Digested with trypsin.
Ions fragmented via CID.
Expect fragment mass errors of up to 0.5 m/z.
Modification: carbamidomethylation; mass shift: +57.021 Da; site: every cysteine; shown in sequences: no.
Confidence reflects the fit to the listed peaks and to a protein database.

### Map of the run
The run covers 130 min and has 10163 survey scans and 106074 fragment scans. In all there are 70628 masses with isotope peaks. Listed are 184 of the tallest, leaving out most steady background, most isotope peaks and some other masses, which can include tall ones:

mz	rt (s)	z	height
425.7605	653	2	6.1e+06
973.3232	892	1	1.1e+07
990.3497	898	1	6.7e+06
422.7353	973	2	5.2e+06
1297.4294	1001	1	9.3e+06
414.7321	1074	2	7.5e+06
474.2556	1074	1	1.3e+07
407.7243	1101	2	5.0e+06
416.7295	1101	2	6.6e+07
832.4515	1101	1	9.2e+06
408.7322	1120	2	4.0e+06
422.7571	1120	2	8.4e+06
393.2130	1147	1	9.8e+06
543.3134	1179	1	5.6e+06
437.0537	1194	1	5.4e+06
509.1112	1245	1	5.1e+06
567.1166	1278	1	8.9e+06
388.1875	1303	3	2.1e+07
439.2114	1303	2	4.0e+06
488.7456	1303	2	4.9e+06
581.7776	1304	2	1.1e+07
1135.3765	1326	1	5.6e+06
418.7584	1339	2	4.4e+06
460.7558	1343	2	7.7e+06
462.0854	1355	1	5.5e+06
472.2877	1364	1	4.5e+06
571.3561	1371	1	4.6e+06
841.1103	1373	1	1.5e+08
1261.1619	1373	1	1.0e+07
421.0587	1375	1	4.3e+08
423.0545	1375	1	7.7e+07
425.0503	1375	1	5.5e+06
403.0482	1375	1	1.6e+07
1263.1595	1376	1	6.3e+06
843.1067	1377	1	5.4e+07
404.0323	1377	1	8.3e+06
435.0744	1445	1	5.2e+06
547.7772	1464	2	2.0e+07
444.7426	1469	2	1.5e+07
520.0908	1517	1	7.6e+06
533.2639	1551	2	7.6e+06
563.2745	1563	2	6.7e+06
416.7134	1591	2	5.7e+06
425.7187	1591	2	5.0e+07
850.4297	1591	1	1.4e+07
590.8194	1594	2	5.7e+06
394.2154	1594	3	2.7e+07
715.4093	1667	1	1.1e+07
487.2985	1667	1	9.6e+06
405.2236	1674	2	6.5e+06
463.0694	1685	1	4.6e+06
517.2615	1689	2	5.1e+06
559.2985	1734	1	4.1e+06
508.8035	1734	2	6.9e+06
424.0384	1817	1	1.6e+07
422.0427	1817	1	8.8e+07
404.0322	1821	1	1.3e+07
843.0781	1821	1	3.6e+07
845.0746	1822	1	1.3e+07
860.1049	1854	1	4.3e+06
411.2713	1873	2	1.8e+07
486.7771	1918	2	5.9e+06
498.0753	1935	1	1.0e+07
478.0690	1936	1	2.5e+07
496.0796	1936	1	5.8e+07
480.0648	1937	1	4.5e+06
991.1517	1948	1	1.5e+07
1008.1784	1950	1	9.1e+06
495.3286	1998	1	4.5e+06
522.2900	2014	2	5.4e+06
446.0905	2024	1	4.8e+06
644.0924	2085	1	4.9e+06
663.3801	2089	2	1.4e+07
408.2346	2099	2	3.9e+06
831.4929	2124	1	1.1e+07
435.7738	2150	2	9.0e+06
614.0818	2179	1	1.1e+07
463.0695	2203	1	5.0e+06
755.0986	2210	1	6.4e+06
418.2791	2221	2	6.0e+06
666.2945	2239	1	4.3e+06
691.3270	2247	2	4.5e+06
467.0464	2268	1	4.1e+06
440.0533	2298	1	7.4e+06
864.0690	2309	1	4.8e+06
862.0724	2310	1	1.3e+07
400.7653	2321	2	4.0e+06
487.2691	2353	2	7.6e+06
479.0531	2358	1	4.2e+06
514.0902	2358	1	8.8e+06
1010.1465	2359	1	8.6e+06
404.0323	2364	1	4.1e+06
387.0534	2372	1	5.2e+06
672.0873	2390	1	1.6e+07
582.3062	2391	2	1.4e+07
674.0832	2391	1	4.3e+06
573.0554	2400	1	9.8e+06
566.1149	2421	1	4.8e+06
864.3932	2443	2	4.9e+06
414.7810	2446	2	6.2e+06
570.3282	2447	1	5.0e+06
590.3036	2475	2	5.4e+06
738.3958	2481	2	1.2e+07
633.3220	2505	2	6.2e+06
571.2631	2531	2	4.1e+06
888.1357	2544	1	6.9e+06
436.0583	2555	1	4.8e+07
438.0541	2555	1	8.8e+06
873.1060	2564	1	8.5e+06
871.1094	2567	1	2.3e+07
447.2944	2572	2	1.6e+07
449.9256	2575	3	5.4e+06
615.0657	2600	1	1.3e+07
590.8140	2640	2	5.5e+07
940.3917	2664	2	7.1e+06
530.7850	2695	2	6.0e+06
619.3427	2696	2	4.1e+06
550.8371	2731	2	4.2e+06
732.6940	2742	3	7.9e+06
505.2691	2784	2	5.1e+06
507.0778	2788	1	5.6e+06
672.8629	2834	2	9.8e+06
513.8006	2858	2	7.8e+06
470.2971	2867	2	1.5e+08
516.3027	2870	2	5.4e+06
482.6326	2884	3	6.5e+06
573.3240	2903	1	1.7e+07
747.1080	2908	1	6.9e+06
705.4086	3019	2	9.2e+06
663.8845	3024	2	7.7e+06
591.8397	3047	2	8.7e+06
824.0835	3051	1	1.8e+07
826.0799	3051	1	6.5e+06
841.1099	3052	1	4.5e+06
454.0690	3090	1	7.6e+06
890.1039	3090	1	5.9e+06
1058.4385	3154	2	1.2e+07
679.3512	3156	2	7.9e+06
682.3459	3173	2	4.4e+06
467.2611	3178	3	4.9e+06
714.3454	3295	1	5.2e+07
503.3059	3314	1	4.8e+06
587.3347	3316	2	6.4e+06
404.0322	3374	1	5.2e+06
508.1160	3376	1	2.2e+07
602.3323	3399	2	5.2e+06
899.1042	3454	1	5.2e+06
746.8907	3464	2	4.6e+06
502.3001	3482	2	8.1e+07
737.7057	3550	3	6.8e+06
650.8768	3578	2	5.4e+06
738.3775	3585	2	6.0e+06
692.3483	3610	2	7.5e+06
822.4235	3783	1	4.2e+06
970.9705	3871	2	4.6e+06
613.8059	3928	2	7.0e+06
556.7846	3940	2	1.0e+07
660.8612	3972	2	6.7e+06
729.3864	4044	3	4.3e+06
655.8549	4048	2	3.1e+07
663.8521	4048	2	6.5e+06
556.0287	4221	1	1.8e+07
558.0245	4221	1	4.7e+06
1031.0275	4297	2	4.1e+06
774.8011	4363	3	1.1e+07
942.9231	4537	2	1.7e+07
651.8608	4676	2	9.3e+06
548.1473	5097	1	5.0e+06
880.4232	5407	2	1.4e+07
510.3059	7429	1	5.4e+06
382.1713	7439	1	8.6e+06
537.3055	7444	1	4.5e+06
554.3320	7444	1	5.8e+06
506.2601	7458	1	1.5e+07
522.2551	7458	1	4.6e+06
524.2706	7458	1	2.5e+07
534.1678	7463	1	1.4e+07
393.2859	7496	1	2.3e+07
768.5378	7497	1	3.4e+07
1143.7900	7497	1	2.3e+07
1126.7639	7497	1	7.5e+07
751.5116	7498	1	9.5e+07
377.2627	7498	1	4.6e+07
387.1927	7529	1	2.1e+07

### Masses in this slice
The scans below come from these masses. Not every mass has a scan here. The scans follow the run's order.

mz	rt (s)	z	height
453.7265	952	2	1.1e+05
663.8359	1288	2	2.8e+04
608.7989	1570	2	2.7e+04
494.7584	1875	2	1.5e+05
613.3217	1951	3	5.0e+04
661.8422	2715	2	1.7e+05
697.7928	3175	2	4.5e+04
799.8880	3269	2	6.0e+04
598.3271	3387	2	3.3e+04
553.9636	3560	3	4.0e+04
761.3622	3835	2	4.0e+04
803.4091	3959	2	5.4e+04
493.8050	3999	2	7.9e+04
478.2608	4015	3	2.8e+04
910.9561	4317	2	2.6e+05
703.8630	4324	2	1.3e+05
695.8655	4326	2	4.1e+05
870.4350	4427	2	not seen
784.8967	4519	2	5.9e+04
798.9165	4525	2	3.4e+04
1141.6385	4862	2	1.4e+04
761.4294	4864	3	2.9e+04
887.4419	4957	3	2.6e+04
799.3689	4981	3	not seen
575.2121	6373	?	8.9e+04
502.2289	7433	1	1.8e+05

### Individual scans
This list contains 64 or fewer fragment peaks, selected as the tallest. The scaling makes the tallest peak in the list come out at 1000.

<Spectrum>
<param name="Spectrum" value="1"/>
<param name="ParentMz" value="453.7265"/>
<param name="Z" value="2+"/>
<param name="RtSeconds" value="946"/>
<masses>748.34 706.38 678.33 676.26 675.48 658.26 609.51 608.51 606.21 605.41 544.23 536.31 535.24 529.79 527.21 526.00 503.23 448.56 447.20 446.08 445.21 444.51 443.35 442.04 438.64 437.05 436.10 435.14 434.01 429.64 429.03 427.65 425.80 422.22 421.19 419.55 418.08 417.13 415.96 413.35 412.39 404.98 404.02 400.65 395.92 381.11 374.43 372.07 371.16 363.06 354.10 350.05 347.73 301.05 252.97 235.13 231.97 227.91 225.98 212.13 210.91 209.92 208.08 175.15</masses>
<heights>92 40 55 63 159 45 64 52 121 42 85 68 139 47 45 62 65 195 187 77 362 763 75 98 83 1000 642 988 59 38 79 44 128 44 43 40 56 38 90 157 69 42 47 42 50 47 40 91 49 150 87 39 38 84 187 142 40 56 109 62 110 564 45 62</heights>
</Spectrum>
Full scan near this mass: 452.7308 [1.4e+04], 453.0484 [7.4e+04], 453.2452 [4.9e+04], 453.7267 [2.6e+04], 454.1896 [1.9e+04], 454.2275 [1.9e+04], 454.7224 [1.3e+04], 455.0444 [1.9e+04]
Top hit: GTAAATAGMR
Confidence: good, 85%
Annotation: [(175.15, "y1"), (301.05, "b4"), (354.10, "b5-H2O"), (363.06, "y3"), (372.07, "b5"), (444.51, "precursor-H2O 2+"), (535.24, "y5"), (544.23, "b7"), (606.21, "y6"), (748.34, "y8")]

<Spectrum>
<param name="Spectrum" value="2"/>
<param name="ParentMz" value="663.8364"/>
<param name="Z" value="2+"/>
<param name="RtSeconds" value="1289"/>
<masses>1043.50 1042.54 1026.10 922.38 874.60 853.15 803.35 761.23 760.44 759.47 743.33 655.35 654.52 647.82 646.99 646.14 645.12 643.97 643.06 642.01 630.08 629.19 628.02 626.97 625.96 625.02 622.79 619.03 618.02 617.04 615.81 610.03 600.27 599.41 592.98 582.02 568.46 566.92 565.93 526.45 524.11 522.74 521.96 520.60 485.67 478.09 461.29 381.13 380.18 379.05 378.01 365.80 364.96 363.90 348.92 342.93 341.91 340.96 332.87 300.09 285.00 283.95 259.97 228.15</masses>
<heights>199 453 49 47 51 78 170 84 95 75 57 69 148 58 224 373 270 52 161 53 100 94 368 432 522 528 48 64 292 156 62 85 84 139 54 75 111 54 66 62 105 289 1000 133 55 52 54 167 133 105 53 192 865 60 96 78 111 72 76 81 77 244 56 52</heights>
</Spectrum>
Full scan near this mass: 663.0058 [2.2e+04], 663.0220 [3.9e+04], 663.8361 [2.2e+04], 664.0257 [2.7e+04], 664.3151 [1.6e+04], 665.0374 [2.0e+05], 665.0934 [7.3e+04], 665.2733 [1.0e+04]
Top hit: AAAAPAAGGAAAAEEK
Confidence: speculative, 25%
Annotation: [(521.96, "y12 2+"), (524.11, "b7"), (592.98, "y14 2+"), (803.35, "y9"), (922.38, "b13"), (1042.54, "y12"), (1043.50, "y12 M+1")]

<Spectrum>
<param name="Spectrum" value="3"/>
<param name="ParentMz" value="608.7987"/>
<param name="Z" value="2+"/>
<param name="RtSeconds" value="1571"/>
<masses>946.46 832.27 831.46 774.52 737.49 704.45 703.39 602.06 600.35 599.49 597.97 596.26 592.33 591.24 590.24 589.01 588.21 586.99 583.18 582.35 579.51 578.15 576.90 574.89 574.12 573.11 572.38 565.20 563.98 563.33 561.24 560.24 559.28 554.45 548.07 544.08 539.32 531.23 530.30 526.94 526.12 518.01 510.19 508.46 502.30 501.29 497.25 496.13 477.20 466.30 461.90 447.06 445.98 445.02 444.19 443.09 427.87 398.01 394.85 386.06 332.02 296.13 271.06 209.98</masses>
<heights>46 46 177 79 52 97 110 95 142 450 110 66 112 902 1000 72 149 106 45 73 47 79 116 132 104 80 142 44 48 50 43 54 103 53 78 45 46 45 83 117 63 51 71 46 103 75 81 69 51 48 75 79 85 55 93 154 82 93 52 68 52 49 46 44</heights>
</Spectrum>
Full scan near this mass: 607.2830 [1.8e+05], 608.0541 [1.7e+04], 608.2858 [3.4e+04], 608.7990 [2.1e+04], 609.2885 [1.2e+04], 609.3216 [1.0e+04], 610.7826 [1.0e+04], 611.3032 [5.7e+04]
Top hit: VGNDGADGSGVIR
Confidence: firm, 99%
Annotation: [(386.06, "b4"), (443.09, "b5"), (496.13, "b6-H2O"), (497.25, "b6-NH3"), (559.28, "y12 2+"), (588.21, "y6"), (589.01, "y6 M+1"), (599.49, "precursor-H2O 2+"), (703.39, "y7"), (831.46, "y9"), (832.27, "y9 M+1"), (946.46, "y10")]

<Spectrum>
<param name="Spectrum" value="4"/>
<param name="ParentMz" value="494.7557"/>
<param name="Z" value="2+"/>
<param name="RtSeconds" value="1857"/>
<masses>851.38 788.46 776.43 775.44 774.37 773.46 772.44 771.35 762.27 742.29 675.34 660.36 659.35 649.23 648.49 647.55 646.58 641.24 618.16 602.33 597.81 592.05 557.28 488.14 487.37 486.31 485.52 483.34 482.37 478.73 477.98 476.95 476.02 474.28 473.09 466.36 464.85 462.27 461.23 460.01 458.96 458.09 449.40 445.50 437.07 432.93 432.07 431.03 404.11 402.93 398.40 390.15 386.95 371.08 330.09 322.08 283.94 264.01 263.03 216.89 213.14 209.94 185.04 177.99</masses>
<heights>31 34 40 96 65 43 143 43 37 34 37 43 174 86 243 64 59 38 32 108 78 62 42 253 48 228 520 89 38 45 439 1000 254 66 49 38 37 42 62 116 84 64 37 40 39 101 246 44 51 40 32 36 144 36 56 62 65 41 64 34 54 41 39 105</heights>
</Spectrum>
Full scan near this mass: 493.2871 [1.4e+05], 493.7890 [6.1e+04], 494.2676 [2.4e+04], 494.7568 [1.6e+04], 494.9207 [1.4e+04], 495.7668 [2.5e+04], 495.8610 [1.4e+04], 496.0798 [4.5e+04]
Top hit: TDLGGLQER
Confidence: good, 90%
Annotation: [(386.95, "y7 2+"), (485.52, "precursor-H2O 2+"), (557.28, "b6"), (602.33, "y5"), (641.24, "y6-H2O"), (659.35, "y6"), (660.36, "y6 M+1"), (772.44, "y7"), (773.46, "y7 M+1")]

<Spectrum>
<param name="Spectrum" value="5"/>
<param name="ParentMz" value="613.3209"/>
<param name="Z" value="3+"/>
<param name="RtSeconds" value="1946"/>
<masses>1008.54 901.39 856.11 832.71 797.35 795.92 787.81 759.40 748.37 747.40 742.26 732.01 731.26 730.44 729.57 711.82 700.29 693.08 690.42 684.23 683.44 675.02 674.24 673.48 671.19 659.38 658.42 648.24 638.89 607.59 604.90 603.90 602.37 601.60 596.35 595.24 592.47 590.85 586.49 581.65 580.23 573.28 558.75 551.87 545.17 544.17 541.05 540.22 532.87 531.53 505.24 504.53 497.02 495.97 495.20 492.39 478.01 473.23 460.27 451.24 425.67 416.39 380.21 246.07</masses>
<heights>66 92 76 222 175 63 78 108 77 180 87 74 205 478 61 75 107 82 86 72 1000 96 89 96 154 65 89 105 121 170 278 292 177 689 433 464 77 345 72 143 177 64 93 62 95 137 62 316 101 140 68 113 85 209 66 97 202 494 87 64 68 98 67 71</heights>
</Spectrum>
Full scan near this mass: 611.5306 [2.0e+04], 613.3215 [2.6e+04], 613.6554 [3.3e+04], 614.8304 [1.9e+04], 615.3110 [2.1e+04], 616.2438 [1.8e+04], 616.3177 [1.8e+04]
Top hit: GATVLAEHSAAATNAGAVAR
Confidence: firm, 99%
Annotation: [(246.07, "y2"), (380.21, "y8 2+"), (416.39, "y4"), (451.24, "y10 2+"), (460.27, "b10-H2O 2+ or y15-H2O 3+"), (473.23, "y5"), (495.20, "b6-H2O"), (495.97, "b11-H2O 2+"), (540.22, "b12 2+"), (544.17, "y6"), (590.85, "b13 2+"), (607.59, "precursor-H2O 3+"), (638.89, "b14-H2O 2+"), (648.24, "b14 2+"), (658.42, "y7"), (683.44, "b15 2+"), (711.82, "b16 2+"), (747.40, "b17 2+"), (759.40, "y8"), (795.92, "y17-H2O 2+"), (797.35, "b18 2+"), (832.71, "b19 2+"), (901.39, "y10"), (1008.54, "b11")]

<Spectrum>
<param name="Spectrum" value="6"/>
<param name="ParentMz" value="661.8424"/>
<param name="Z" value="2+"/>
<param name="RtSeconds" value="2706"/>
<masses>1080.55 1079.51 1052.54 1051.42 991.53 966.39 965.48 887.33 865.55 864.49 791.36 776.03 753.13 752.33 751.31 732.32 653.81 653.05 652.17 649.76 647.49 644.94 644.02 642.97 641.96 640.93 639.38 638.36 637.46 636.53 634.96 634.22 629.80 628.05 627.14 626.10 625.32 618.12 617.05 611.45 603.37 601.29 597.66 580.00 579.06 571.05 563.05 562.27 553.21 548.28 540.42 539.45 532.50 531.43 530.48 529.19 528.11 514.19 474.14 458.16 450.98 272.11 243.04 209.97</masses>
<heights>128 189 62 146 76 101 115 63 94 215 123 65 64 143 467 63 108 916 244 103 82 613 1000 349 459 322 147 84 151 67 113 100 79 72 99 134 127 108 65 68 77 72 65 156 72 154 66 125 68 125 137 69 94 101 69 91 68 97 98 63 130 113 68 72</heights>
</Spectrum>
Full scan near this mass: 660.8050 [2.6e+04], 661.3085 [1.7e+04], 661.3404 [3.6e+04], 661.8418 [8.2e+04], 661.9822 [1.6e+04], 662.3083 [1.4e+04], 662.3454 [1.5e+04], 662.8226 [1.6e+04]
Top hit: TVMSIFDKEPR
Confidence: good, 95%
Annotation: [(272.11, "y2"), (514.19, "b5-H2O"), (529.19, "y4"), (611.45, "y10 2+"), (644.02, "y5"), (653.05, "precursor-H2O 2+"), (791.36, "y6"), (887.33, "y7-NH3"), (991.53, "y8"), (1051.42, "b9"), (1052.54, "b9 M+1")]

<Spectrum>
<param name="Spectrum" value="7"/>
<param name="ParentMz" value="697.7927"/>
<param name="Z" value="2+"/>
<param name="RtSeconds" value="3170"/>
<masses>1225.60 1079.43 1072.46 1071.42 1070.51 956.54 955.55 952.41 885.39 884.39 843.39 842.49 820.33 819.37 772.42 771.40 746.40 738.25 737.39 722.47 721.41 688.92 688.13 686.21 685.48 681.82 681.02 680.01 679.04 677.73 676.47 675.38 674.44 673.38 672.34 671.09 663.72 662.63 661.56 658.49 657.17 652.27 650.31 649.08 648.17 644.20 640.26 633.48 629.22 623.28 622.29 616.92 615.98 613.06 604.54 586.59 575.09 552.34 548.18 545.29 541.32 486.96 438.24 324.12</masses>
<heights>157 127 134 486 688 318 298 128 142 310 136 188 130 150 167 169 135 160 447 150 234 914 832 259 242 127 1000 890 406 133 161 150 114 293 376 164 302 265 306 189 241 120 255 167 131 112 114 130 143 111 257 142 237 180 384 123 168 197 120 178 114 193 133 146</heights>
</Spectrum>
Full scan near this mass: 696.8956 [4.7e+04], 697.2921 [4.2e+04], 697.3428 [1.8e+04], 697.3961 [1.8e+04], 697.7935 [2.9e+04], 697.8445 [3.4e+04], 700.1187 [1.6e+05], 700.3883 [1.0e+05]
Top hit: YCDAFSSMVEGK as its M+1 isotope
Confidence: firm, 99%
Annotation: [(324.12, "b2"), (545.29, "y5-H2O"), (615.98, "y11 2+"), (629.22, "a5"), (650.31, "y6"), (657.17, "b5"), (688.13, "precursor-H2O 2+"), (737.39, "y7"), (738.25, "y7 M+1"), (884.39, "y8"), (885.39, "y8 M+1"), (955.55, "y9"), (1070.51, "y10"), (1071.42, "y10 M+1")]

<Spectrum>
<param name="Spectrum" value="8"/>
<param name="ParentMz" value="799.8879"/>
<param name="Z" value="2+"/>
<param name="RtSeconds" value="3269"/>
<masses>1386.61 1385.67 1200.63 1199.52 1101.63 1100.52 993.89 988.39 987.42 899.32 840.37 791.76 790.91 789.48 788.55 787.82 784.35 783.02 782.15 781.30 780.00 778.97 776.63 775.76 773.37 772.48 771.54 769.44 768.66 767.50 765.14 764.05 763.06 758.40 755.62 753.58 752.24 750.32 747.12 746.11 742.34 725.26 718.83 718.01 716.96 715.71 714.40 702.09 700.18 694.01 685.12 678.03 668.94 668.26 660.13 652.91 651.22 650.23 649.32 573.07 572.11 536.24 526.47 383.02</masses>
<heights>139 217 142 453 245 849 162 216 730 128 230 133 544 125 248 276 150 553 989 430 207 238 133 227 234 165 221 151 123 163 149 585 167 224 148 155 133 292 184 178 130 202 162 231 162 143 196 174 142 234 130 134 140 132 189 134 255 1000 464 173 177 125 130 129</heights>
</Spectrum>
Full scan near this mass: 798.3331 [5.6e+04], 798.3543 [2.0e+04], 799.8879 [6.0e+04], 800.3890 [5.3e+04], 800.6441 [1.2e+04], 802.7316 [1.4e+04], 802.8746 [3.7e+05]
Top hit: VNN(deam)AVLFDQATYDK
Confidence: tentative, 60%
Close rivals: VN(deam)NAVLFDQATYDK - speculative, 35%
The doubt is over which residue is modified.
Annotation for the first candidate: [(725.26, "y6"), (742.34, "b7-NH3"), (750.32, "y13 2+"), (790.91, "precursor-H2O 2+"), (840.37, "y7"), (987.42, "y8"), (988.39, "y8 M+1"), (1100.52, "y9"), (1101.63, "y9 M+1"), (1199.52, "y10"), (1200.63, "y10 M+1"), (1385.67, "y12"), (1386.61, "y12 M+1")]

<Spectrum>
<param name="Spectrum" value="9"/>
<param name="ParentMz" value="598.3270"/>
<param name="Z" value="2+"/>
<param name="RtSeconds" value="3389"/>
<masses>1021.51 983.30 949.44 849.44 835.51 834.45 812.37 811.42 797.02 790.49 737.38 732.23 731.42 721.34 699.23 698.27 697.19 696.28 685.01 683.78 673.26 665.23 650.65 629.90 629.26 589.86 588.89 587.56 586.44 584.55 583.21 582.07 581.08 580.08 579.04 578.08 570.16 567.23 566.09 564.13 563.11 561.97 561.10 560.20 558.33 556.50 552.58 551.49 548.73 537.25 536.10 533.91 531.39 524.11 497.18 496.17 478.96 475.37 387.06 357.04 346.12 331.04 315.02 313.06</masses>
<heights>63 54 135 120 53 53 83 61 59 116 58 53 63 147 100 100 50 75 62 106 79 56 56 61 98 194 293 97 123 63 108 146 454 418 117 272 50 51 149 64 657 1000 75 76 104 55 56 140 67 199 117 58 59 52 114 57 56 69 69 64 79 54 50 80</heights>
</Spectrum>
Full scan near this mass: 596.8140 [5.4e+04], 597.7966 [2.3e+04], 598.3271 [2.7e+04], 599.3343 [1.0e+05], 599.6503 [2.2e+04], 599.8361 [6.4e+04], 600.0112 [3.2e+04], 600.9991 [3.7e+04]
Top hit: VFDIYVQGVR
Confidence: good, 90%
Annotation: [(313.06, "y3-H2O"), (331.04, "y3"), (558.33, "y5"), (721.34, "y6"), (737.38, "b6"), (834.45, "y7"), (949.44, "y8"), (1021.51, "b9")]

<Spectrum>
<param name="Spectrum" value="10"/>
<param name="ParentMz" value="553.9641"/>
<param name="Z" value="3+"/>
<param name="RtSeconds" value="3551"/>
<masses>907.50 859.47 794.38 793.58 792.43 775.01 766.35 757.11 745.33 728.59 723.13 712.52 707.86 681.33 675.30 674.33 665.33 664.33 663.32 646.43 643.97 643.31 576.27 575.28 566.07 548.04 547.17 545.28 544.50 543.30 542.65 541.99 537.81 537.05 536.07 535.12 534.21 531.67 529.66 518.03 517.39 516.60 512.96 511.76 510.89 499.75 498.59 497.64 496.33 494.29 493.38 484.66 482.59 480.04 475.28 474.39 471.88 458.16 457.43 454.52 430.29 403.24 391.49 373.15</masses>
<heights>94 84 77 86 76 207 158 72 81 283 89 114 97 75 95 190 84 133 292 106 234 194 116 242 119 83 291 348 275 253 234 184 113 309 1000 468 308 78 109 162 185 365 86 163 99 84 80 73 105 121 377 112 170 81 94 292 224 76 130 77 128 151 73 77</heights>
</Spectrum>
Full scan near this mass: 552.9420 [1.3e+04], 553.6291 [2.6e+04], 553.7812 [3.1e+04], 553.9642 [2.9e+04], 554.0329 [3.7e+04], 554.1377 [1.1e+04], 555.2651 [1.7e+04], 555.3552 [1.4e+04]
Top hit: HLTTLSFNAVEELGK as its M+1 isotope
Confidence: firm, 98%
Annotation: [(373.15, "y7 2+"), (430.29, "y8 2+"), (493.38, "b9 2+"), (575.28, "y5"), (576.27, "y5 M+1"), (674.33, "y6"), (675.30, "y6 M+1"), (728.59, "b13 2+"), (745.33, "y7"), (757.11, "b14 2+"), (859.47, "y8")]

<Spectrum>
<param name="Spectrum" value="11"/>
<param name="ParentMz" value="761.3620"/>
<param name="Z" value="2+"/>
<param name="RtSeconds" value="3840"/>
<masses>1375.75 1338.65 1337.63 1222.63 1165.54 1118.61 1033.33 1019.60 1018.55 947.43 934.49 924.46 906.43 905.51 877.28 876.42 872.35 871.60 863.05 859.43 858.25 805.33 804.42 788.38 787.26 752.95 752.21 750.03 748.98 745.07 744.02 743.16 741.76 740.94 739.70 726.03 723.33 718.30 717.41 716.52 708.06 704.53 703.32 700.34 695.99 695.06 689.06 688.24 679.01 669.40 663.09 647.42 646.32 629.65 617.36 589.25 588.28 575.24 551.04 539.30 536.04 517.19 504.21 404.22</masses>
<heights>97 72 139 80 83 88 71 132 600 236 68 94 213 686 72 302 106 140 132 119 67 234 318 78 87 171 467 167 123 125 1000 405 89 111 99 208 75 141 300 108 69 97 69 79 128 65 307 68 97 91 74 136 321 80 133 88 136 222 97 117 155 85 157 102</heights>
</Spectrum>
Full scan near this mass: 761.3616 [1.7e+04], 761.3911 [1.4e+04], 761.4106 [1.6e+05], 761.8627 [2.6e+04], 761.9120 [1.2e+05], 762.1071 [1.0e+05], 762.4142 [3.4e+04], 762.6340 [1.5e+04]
Top hit: FTAEDVAAAAGGATAAGA
Confidence: good, 90%
Annotation: [(575.24, "y8"), (646.32, "y9"), (647.42, "y9 M+1"), (700.34, "y10-NH3"), (717.41, "y10"), (718.30, "y10 M+1"), (752.21, "precursor-H2O 2+"), (787.26, "b8-H2O"), (805.33, "b8"), (858.25, "b9-H2O"), (859.43, "y12"), (876.42, "b9"), (877.28, "b9 M+1"), (947.43, "b10"), (1375.75, "b16")]

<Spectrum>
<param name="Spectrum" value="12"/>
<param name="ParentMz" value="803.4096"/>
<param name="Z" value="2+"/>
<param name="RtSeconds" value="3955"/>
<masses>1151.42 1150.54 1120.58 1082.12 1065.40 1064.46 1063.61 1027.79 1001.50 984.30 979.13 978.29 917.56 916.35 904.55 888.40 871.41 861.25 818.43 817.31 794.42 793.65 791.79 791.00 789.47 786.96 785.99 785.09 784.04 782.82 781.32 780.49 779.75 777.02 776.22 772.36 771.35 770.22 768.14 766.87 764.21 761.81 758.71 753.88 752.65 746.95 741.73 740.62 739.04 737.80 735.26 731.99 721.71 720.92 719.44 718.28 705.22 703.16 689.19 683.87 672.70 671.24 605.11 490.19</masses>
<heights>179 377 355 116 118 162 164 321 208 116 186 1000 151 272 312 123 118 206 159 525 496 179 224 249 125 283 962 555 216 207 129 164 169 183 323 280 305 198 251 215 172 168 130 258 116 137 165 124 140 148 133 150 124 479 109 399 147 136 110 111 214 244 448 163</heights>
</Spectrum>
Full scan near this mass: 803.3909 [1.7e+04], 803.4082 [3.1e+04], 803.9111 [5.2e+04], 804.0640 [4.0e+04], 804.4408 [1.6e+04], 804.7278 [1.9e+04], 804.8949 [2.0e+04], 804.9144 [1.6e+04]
Top hit: LNEVSFVVLDEADR
Confidence: firm, 99%
Annotation: [(490.19, "y4"), (605.11, "y5"), (718.28, "y6"), (719.44, "y6 M+1"), (746.95, "y13 2+"), (771.35, "b7-H2O"), (794.42, "precursor-H2O 2+"), (817.31, "y7"), (818.43, "y7 M+1"), (871.41, "b8-NH3"), (888.40, "b8"), (916.35, "y8"), (1001.50, "b9"), (1063.61, "y9"), (1150.54, "y10"), (1151.42, "y10 M+1")]

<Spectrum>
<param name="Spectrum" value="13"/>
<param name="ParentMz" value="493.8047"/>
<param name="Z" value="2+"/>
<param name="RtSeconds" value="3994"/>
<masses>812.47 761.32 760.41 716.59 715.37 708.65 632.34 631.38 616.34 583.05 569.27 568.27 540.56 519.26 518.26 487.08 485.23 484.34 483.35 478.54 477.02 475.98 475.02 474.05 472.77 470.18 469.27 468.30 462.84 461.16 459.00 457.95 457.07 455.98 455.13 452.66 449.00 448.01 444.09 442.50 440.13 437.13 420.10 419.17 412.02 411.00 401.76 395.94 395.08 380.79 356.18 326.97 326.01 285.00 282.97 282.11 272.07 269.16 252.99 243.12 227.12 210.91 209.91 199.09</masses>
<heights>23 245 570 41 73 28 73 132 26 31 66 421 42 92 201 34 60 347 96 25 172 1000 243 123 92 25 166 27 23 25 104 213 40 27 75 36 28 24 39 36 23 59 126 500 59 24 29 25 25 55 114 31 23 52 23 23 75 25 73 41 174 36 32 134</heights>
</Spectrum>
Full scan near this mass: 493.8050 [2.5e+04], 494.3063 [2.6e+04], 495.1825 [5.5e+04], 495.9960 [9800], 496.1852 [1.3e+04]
Top hit: LLELVFPR
Confidence: firm, 99%
Annotation: [(199.09, "a2"), (227.12, "b2"), (272.07, "y2"), (356.18, "b3"), (419.17, "y3"), (420.10, "y3 M+1"), (469.27, "b4"), (470.18, "b4 M+1"), (484.34, "precursor-H2O 2+"), (518.26, "y4"), (519.26, "y4 M+1"), (568.27, "b5"), (569.27, "b5 M+1"), (631.38, "y5"), (715.37, "b6"), (760.41, "y6"), (761.32, "y6 M+1"), (812.47, "b7")]

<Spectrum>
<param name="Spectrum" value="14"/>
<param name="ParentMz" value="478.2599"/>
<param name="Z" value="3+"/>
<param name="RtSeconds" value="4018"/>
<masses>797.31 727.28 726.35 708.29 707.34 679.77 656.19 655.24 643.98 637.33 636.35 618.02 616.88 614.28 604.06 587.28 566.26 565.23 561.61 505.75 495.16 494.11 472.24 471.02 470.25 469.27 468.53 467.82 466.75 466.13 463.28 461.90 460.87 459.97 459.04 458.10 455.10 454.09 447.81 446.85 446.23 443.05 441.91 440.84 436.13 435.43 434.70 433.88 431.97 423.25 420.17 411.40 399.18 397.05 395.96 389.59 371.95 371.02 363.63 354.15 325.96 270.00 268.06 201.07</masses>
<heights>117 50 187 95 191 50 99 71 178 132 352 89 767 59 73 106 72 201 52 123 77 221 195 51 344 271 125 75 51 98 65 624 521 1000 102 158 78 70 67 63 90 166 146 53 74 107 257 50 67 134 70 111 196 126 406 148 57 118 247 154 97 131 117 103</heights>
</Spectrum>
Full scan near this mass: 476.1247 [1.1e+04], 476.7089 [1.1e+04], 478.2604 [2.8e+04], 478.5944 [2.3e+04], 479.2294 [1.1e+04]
Top hit: VTPEEVAAAAAYLK
Confidence: firm, 99%
Annotation: [(201.07, "b2"), (354.15, "y7 2+"), (363.63, "b7 2+"), (389.59, "y8 2+"), (399.18, "b8 2+ or a4"), (423.25, "y3"), (434.70, "b9 2+"), (470.25, "b10 2+"), (472.24, "precursor-H2O 3+"), (505.75, "b11 2+"), (565.23, "y5"), (566.26, "y5 M+1"), (587.28, "b12 2+"), (616.88, "y12 2+"), (636.35, "y6"), (643.98, "b13 2+"), (655.24, "b6"), (707.34, "y7"), (708.29, "y7 M+1"), (726.35, "b7"), (727.28, "b7 M+1"), (797.31, "b8")]

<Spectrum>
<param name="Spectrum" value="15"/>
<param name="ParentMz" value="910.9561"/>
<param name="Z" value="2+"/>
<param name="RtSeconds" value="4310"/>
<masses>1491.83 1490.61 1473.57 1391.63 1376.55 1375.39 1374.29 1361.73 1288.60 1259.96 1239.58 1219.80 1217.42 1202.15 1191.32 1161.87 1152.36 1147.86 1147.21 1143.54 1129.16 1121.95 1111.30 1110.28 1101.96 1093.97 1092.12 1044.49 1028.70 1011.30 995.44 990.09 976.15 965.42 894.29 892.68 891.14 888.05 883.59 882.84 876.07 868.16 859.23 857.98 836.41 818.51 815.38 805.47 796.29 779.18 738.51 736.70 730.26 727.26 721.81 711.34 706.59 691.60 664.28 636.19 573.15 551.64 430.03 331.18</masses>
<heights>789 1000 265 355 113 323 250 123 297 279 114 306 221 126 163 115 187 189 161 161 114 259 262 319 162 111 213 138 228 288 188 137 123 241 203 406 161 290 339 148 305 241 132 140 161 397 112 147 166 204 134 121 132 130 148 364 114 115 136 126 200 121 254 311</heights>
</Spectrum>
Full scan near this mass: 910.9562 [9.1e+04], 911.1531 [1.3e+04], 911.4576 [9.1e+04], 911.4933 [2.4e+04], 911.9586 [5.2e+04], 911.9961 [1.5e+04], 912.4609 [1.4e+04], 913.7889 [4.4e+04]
Top hit: ANFLSADDFEPALVPSK
Confidence: firm, 99%
Annotation: [(331.18, "y3"), (430.03, "y4"), (551.64, "y10 2+"), (711.34, "y7"), (818.51, "y15 2+"), (1110.28, "b10"), (1111.30, "b10 M+1"), (1217.42, "y11"), (1288.60, "y12"), (1375.39, "y13"), (1376.55, "y13 M+1"), (1391.63, "b13"), (1473.57, "b14-NH3"), (1490.61, "b14")]

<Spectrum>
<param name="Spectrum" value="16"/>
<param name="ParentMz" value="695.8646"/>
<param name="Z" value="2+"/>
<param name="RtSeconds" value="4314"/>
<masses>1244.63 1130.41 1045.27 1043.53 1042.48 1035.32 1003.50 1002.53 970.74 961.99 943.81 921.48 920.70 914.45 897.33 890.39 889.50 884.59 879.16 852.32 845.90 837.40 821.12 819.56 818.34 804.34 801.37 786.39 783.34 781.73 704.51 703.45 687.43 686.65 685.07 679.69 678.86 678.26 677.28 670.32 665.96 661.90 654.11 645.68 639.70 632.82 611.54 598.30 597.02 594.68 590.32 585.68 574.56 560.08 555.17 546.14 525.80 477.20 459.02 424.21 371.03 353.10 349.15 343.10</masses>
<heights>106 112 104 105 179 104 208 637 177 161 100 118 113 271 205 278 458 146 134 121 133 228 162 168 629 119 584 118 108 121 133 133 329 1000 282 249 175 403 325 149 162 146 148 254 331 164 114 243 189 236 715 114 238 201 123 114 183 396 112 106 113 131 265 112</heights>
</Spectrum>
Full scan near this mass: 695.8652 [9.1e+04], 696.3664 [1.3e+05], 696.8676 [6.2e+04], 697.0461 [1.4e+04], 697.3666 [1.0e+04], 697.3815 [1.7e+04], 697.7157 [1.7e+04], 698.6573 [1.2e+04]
Top hit: AMSVLADILQDSK
Confidence: firm, 99%
Annotation: [(349.15, "y3"), (477.20, "y4"), (590.32, "y5"), (670.32, "b7-H2O"), (686.65, "precursor-H2O 2+"), (703.45, "y6"), (783.34, "b8-H2O"), (801.37, "b8"), (818.34, "y7"), (889.50, "y8"), (890.39, "y8 M+1"), (914.45, "b9"), (1002.53, "y9"), (1003.50, "y9 M+1"), (1042.48, "b10"), (1043.53, "b10 M+1"), (1244.63, "b12")]

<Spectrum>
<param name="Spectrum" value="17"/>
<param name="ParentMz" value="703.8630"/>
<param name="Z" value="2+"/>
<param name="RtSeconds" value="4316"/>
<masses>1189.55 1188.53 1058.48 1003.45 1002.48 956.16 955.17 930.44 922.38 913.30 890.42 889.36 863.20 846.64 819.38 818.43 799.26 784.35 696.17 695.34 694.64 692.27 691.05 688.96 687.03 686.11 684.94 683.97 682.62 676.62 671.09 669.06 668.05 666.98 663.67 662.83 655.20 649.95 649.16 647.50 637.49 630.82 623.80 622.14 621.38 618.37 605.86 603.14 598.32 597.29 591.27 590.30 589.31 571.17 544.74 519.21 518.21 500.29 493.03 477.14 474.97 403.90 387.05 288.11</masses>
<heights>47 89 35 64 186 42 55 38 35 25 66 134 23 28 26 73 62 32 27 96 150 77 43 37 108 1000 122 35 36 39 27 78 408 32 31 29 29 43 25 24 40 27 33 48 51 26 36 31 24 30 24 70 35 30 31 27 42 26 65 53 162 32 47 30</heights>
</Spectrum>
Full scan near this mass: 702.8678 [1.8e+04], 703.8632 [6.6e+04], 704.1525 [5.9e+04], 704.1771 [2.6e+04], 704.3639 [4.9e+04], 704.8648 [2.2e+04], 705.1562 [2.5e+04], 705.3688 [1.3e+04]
Against scan 16, the neutral mass is about 16.00 Da heavier. The peaks in common include that scan's y4, y5, y7, y8 and y9. Shifted by that mass: scan 16's b9 to 930.44, b10 to 1058.48.
Top hit: AM(ox)SVLADILQDSK
Confidence: firm, 99%
Annotation: [(288.11, "b3-H2O"), (387.05, "b4-H2O"), (477.14, "y4"), (500.29, "b5-H2O"), (518.21, "b5"), (571.17, "b6-H2O"), (589.31, "b6"), (590.30, "y5"), (591.27, "y5 M+1"), (668.05, "y12 2+"), (686.11, "b7-H2O"), (687.03, "b7-H2O M+1"), (694.64, "precursor-H2O 2+"), (799.26, "b8-H2O"), (818.43, "y7"), (819.38, "y7 M+1"), (889.36, "y8"), (890.42, "y8 M+1"), (930.44, "b9"), (1002.48, "y9"), (1003.45, "y9 M+1"), (1058.48, "b10"), (1188.53, "y11"), (1189.55, "y11 M+1")]

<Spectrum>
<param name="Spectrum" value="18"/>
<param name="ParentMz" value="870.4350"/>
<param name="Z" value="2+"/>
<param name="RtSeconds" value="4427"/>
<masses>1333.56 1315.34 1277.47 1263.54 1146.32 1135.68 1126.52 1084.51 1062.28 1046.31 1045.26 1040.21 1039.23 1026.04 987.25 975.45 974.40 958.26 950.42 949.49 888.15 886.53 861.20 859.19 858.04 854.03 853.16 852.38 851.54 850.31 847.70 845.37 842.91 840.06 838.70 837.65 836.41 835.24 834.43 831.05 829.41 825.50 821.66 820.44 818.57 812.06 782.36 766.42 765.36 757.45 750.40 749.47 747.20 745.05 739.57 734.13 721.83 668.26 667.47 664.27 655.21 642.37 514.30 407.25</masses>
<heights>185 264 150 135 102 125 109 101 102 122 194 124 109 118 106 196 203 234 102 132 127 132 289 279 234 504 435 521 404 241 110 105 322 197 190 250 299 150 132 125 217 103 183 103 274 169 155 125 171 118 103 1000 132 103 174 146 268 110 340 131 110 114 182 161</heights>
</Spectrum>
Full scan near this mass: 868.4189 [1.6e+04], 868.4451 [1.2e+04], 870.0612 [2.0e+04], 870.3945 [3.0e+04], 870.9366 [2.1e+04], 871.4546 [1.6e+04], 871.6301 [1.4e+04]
Top hit: FTVEQWLATDAAPYK
Confidence: firm, 99%
Annotation: [(407.25, "y3"), (664.27, "y6"), (765.36, "y7"), (836.41, "y8"), (949.49, "y9"), (950.42, "y9 M+1"), (1135.68, "y10"), (1263.54, "y11"), (1333.56, "b12")]

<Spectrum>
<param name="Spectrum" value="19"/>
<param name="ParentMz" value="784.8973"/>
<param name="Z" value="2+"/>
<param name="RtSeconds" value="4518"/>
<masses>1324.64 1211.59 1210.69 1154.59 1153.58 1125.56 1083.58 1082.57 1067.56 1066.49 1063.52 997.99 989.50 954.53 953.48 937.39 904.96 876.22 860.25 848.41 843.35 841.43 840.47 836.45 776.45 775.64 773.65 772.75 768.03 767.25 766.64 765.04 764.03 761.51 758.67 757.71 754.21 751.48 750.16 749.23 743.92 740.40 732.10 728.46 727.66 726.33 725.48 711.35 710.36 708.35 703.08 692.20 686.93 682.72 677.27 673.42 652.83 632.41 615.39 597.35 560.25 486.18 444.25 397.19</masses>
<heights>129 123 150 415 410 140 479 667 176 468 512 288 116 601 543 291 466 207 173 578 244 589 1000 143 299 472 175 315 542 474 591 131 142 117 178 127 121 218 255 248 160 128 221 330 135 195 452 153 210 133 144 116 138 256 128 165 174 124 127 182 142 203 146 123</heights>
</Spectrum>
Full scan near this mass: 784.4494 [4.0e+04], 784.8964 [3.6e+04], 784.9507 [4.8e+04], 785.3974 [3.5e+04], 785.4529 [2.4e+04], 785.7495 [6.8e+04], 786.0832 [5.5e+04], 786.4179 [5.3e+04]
Top hit: EEMIETYLQTLAK
Confidence: good, 90%
Annotation: [(560.25, "y5"), (632.41, "b5"), (673.42, "y6"), (775.64, "precursor-H2O 2+"), (836.45, "y7"), (937.39, "y8"), (1066.49, "y9"), (1067.56, "y9 M+1")]

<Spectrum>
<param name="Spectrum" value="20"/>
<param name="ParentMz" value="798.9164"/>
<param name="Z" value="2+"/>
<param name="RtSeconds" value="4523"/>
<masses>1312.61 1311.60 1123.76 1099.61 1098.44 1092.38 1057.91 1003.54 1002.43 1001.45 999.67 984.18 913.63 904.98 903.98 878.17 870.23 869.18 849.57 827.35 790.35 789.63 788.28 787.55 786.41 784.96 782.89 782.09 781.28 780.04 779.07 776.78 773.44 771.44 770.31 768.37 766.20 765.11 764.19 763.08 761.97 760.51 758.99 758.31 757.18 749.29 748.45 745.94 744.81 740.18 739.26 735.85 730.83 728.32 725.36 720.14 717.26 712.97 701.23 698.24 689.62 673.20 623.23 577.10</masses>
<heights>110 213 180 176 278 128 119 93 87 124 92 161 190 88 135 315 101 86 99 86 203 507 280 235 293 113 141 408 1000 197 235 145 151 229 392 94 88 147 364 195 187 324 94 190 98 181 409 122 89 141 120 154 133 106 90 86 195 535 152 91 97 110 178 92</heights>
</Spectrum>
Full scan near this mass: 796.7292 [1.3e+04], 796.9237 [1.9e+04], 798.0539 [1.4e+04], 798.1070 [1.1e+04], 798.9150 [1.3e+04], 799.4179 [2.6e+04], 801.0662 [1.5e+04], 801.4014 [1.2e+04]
Top hit: TAINVNDVFYEIAK
Confidence: tentative, 50%
Close rivals: TAINVNDVFYELAK - tentative, 50%
Leucine and isoleucine cannot be told apart here.
Annotation for the first candidate: [(623.23, "y5"), (712.97, "y12 2+"), (728.32, "b7"), (748.45, "y13 2+"), (770.31, "y6"), (771.44, "y6 M+1"), (789.63, "precursor-H2O 2+"), (827.35, "b8"), (1098.44, "y9"), (1099.61, "y9 M+1"), (1311.60, "y11"), (1312.61, "y11 M+1")]

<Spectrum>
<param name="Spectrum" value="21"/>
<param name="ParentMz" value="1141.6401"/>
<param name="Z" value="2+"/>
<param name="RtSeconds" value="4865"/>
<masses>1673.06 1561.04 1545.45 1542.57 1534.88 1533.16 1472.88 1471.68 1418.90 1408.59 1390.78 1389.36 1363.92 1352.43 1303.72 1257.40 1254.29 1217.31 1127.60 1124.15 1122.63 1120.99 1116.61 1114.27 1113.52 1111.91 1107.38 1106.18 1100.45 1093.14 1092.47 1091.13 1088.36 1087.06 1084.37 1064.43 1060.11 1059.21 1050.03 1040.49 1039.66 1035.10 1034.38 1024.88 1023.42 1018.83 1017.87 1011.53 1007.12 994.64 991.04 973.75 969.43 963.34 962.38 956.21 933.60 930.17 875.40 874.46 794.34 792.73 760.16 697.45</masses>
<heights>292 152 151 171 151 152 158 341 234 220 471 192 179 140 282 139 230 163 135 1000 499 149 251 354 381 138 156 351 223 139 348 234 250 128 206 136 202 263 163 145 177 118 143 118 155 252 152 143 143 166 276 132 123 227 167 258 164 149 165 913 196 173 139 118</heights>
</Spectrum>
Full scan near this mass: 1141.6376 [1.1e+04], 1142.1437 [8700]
Top hit: AVVNIISNPVNSTVPIAAEVFK
Confidence: good, 90%
Annotation: [(697.45, "b7"), (794.34, "b8-NH3"), (874.46, "y8"), (875.40, "y8 M+1"), (973.75, "y9"), (1007.12, "y19 2+"), (1106.18, "y21 2+"), (1390.78, "b14-H2O"), (1408.59, "b14"), (1471.68, "y14"), (1472.88, "y14 M+1")]

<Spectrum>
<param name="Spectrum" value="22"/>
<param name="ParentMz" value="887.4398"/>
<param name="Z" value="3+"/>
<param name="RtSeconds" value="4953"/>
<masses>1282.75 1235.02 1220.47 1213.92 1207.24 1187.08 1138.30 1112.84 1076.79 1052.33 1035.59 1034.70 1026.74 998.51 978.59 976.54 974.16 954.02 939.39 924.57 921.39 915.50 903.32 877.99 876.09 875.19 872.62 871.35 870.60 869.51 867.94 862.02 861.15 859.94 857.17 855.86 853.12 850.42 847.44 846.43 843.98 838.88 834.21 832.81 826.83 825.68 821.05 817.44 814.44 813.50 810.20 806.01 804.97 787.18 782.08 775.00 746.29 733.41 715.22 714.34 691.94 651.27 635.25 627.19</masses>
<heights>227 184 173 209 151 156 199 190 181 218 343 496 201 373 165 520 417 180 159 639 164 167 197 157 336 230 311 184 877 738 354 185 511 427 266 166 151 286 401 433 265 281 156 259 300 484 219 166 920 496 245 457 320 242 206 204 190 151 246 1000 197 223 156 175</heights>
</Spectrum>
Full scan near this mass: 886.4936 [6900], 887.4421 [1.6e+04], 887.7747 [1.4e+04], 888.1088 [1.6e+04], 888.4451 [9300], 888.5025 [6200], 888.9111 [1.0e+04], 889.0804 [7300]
Top hit: IFGGSFGGPTLYENPFYVSPNQIR
Confidence: good, 90%
Annotation: [(627.19, "y5"), (714.34, "y6"), (715.22, "y6 M+1"), (813.50, "y7"), (870.60, "y14 2+"), (921.39, "b10"), (924.57, "b17 2+"), (974.16, "b18 2+"), (976.54, "y8"), (1026.74, "y18 2+"), (1034.70, "b11"), (1035.59, "b11 M+1"), (1187.08, "b22 2+"), (1220.47, "y10")]

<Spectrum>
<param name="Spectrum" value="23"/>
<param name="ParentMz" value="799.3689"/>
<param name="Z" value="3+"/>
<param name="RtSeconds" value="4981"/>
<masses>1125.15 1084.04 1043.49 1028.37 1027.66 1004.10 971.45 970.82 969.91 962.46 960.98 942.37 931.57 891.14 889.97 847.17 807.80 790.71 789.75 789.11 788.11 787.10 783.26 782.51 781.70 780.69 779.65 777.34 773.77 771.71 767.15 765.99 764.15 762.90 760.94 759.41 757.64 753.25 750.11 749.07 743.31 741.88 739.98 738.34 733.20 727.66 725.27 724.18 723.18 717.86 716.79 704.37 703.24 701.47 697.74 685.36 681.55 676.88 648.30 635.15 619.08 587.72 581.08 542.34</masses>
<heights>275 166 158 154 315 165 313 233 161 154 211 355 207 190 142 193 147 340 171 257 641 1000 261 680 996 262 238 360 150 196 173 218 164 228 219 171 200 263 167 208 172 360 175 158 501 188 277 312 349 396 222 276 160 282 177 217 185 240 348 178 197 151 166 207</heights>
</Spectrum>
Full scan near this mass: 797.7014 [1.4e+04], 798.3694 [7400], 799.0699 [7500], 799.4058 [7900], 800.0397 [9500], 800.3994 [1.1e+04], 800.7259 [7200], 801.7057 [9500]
Top hit: unknown

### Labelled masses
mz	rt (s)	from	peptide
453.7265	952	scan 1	GTAAATAGMR
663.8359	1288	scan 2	AAAAPAAGGAAAAEEK (only a guess)
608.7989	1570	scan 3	VGNDGADGSGVIR
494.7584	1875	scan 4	TDLGGLQER
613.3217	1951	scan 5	GATVLAEHSAAATNAGAVAR
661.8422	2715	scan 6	TVMSIFDKEPR
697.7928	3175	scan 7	YCDAFSSMVEGK as its M+1 isotope
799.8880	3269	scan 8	VNN(deam)AVLFDQATYDK (site uncertain)
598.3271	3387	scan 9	VFDIYVQGVR
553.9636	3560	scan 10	HLTTLSFNAVEELGK as its M+1 isotope
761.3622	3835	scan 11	FTAEDVAAAAGGATAAGA
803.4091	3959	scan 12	LNEVSFVVLDEADR
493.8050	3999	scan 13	LLELVFPR
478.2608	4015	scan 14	VTPEEVAAAAAYLK
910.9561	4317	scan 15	ANFLSADDFEPALVPSK
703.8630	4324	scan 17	AM(ox)SVLADILQDSK
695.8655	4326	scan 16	AMSVLADILQDSK
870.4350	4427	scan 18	FTVEQWLATDAAPYK
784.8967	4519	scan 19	EEMIETYLQTLAK
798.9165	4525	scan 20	TAINVNDVFYEIAK (I or L uncertain)
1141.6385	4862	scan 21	AVVNIISNPVNSTVPIAAEVFK
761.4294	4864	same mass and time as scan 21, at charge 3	AVVNIISNPVNSTVPIAAEVFK
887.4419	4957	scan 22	IFGGSFGGPTLYENPFYVSPNQIR
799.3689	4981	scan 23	no label
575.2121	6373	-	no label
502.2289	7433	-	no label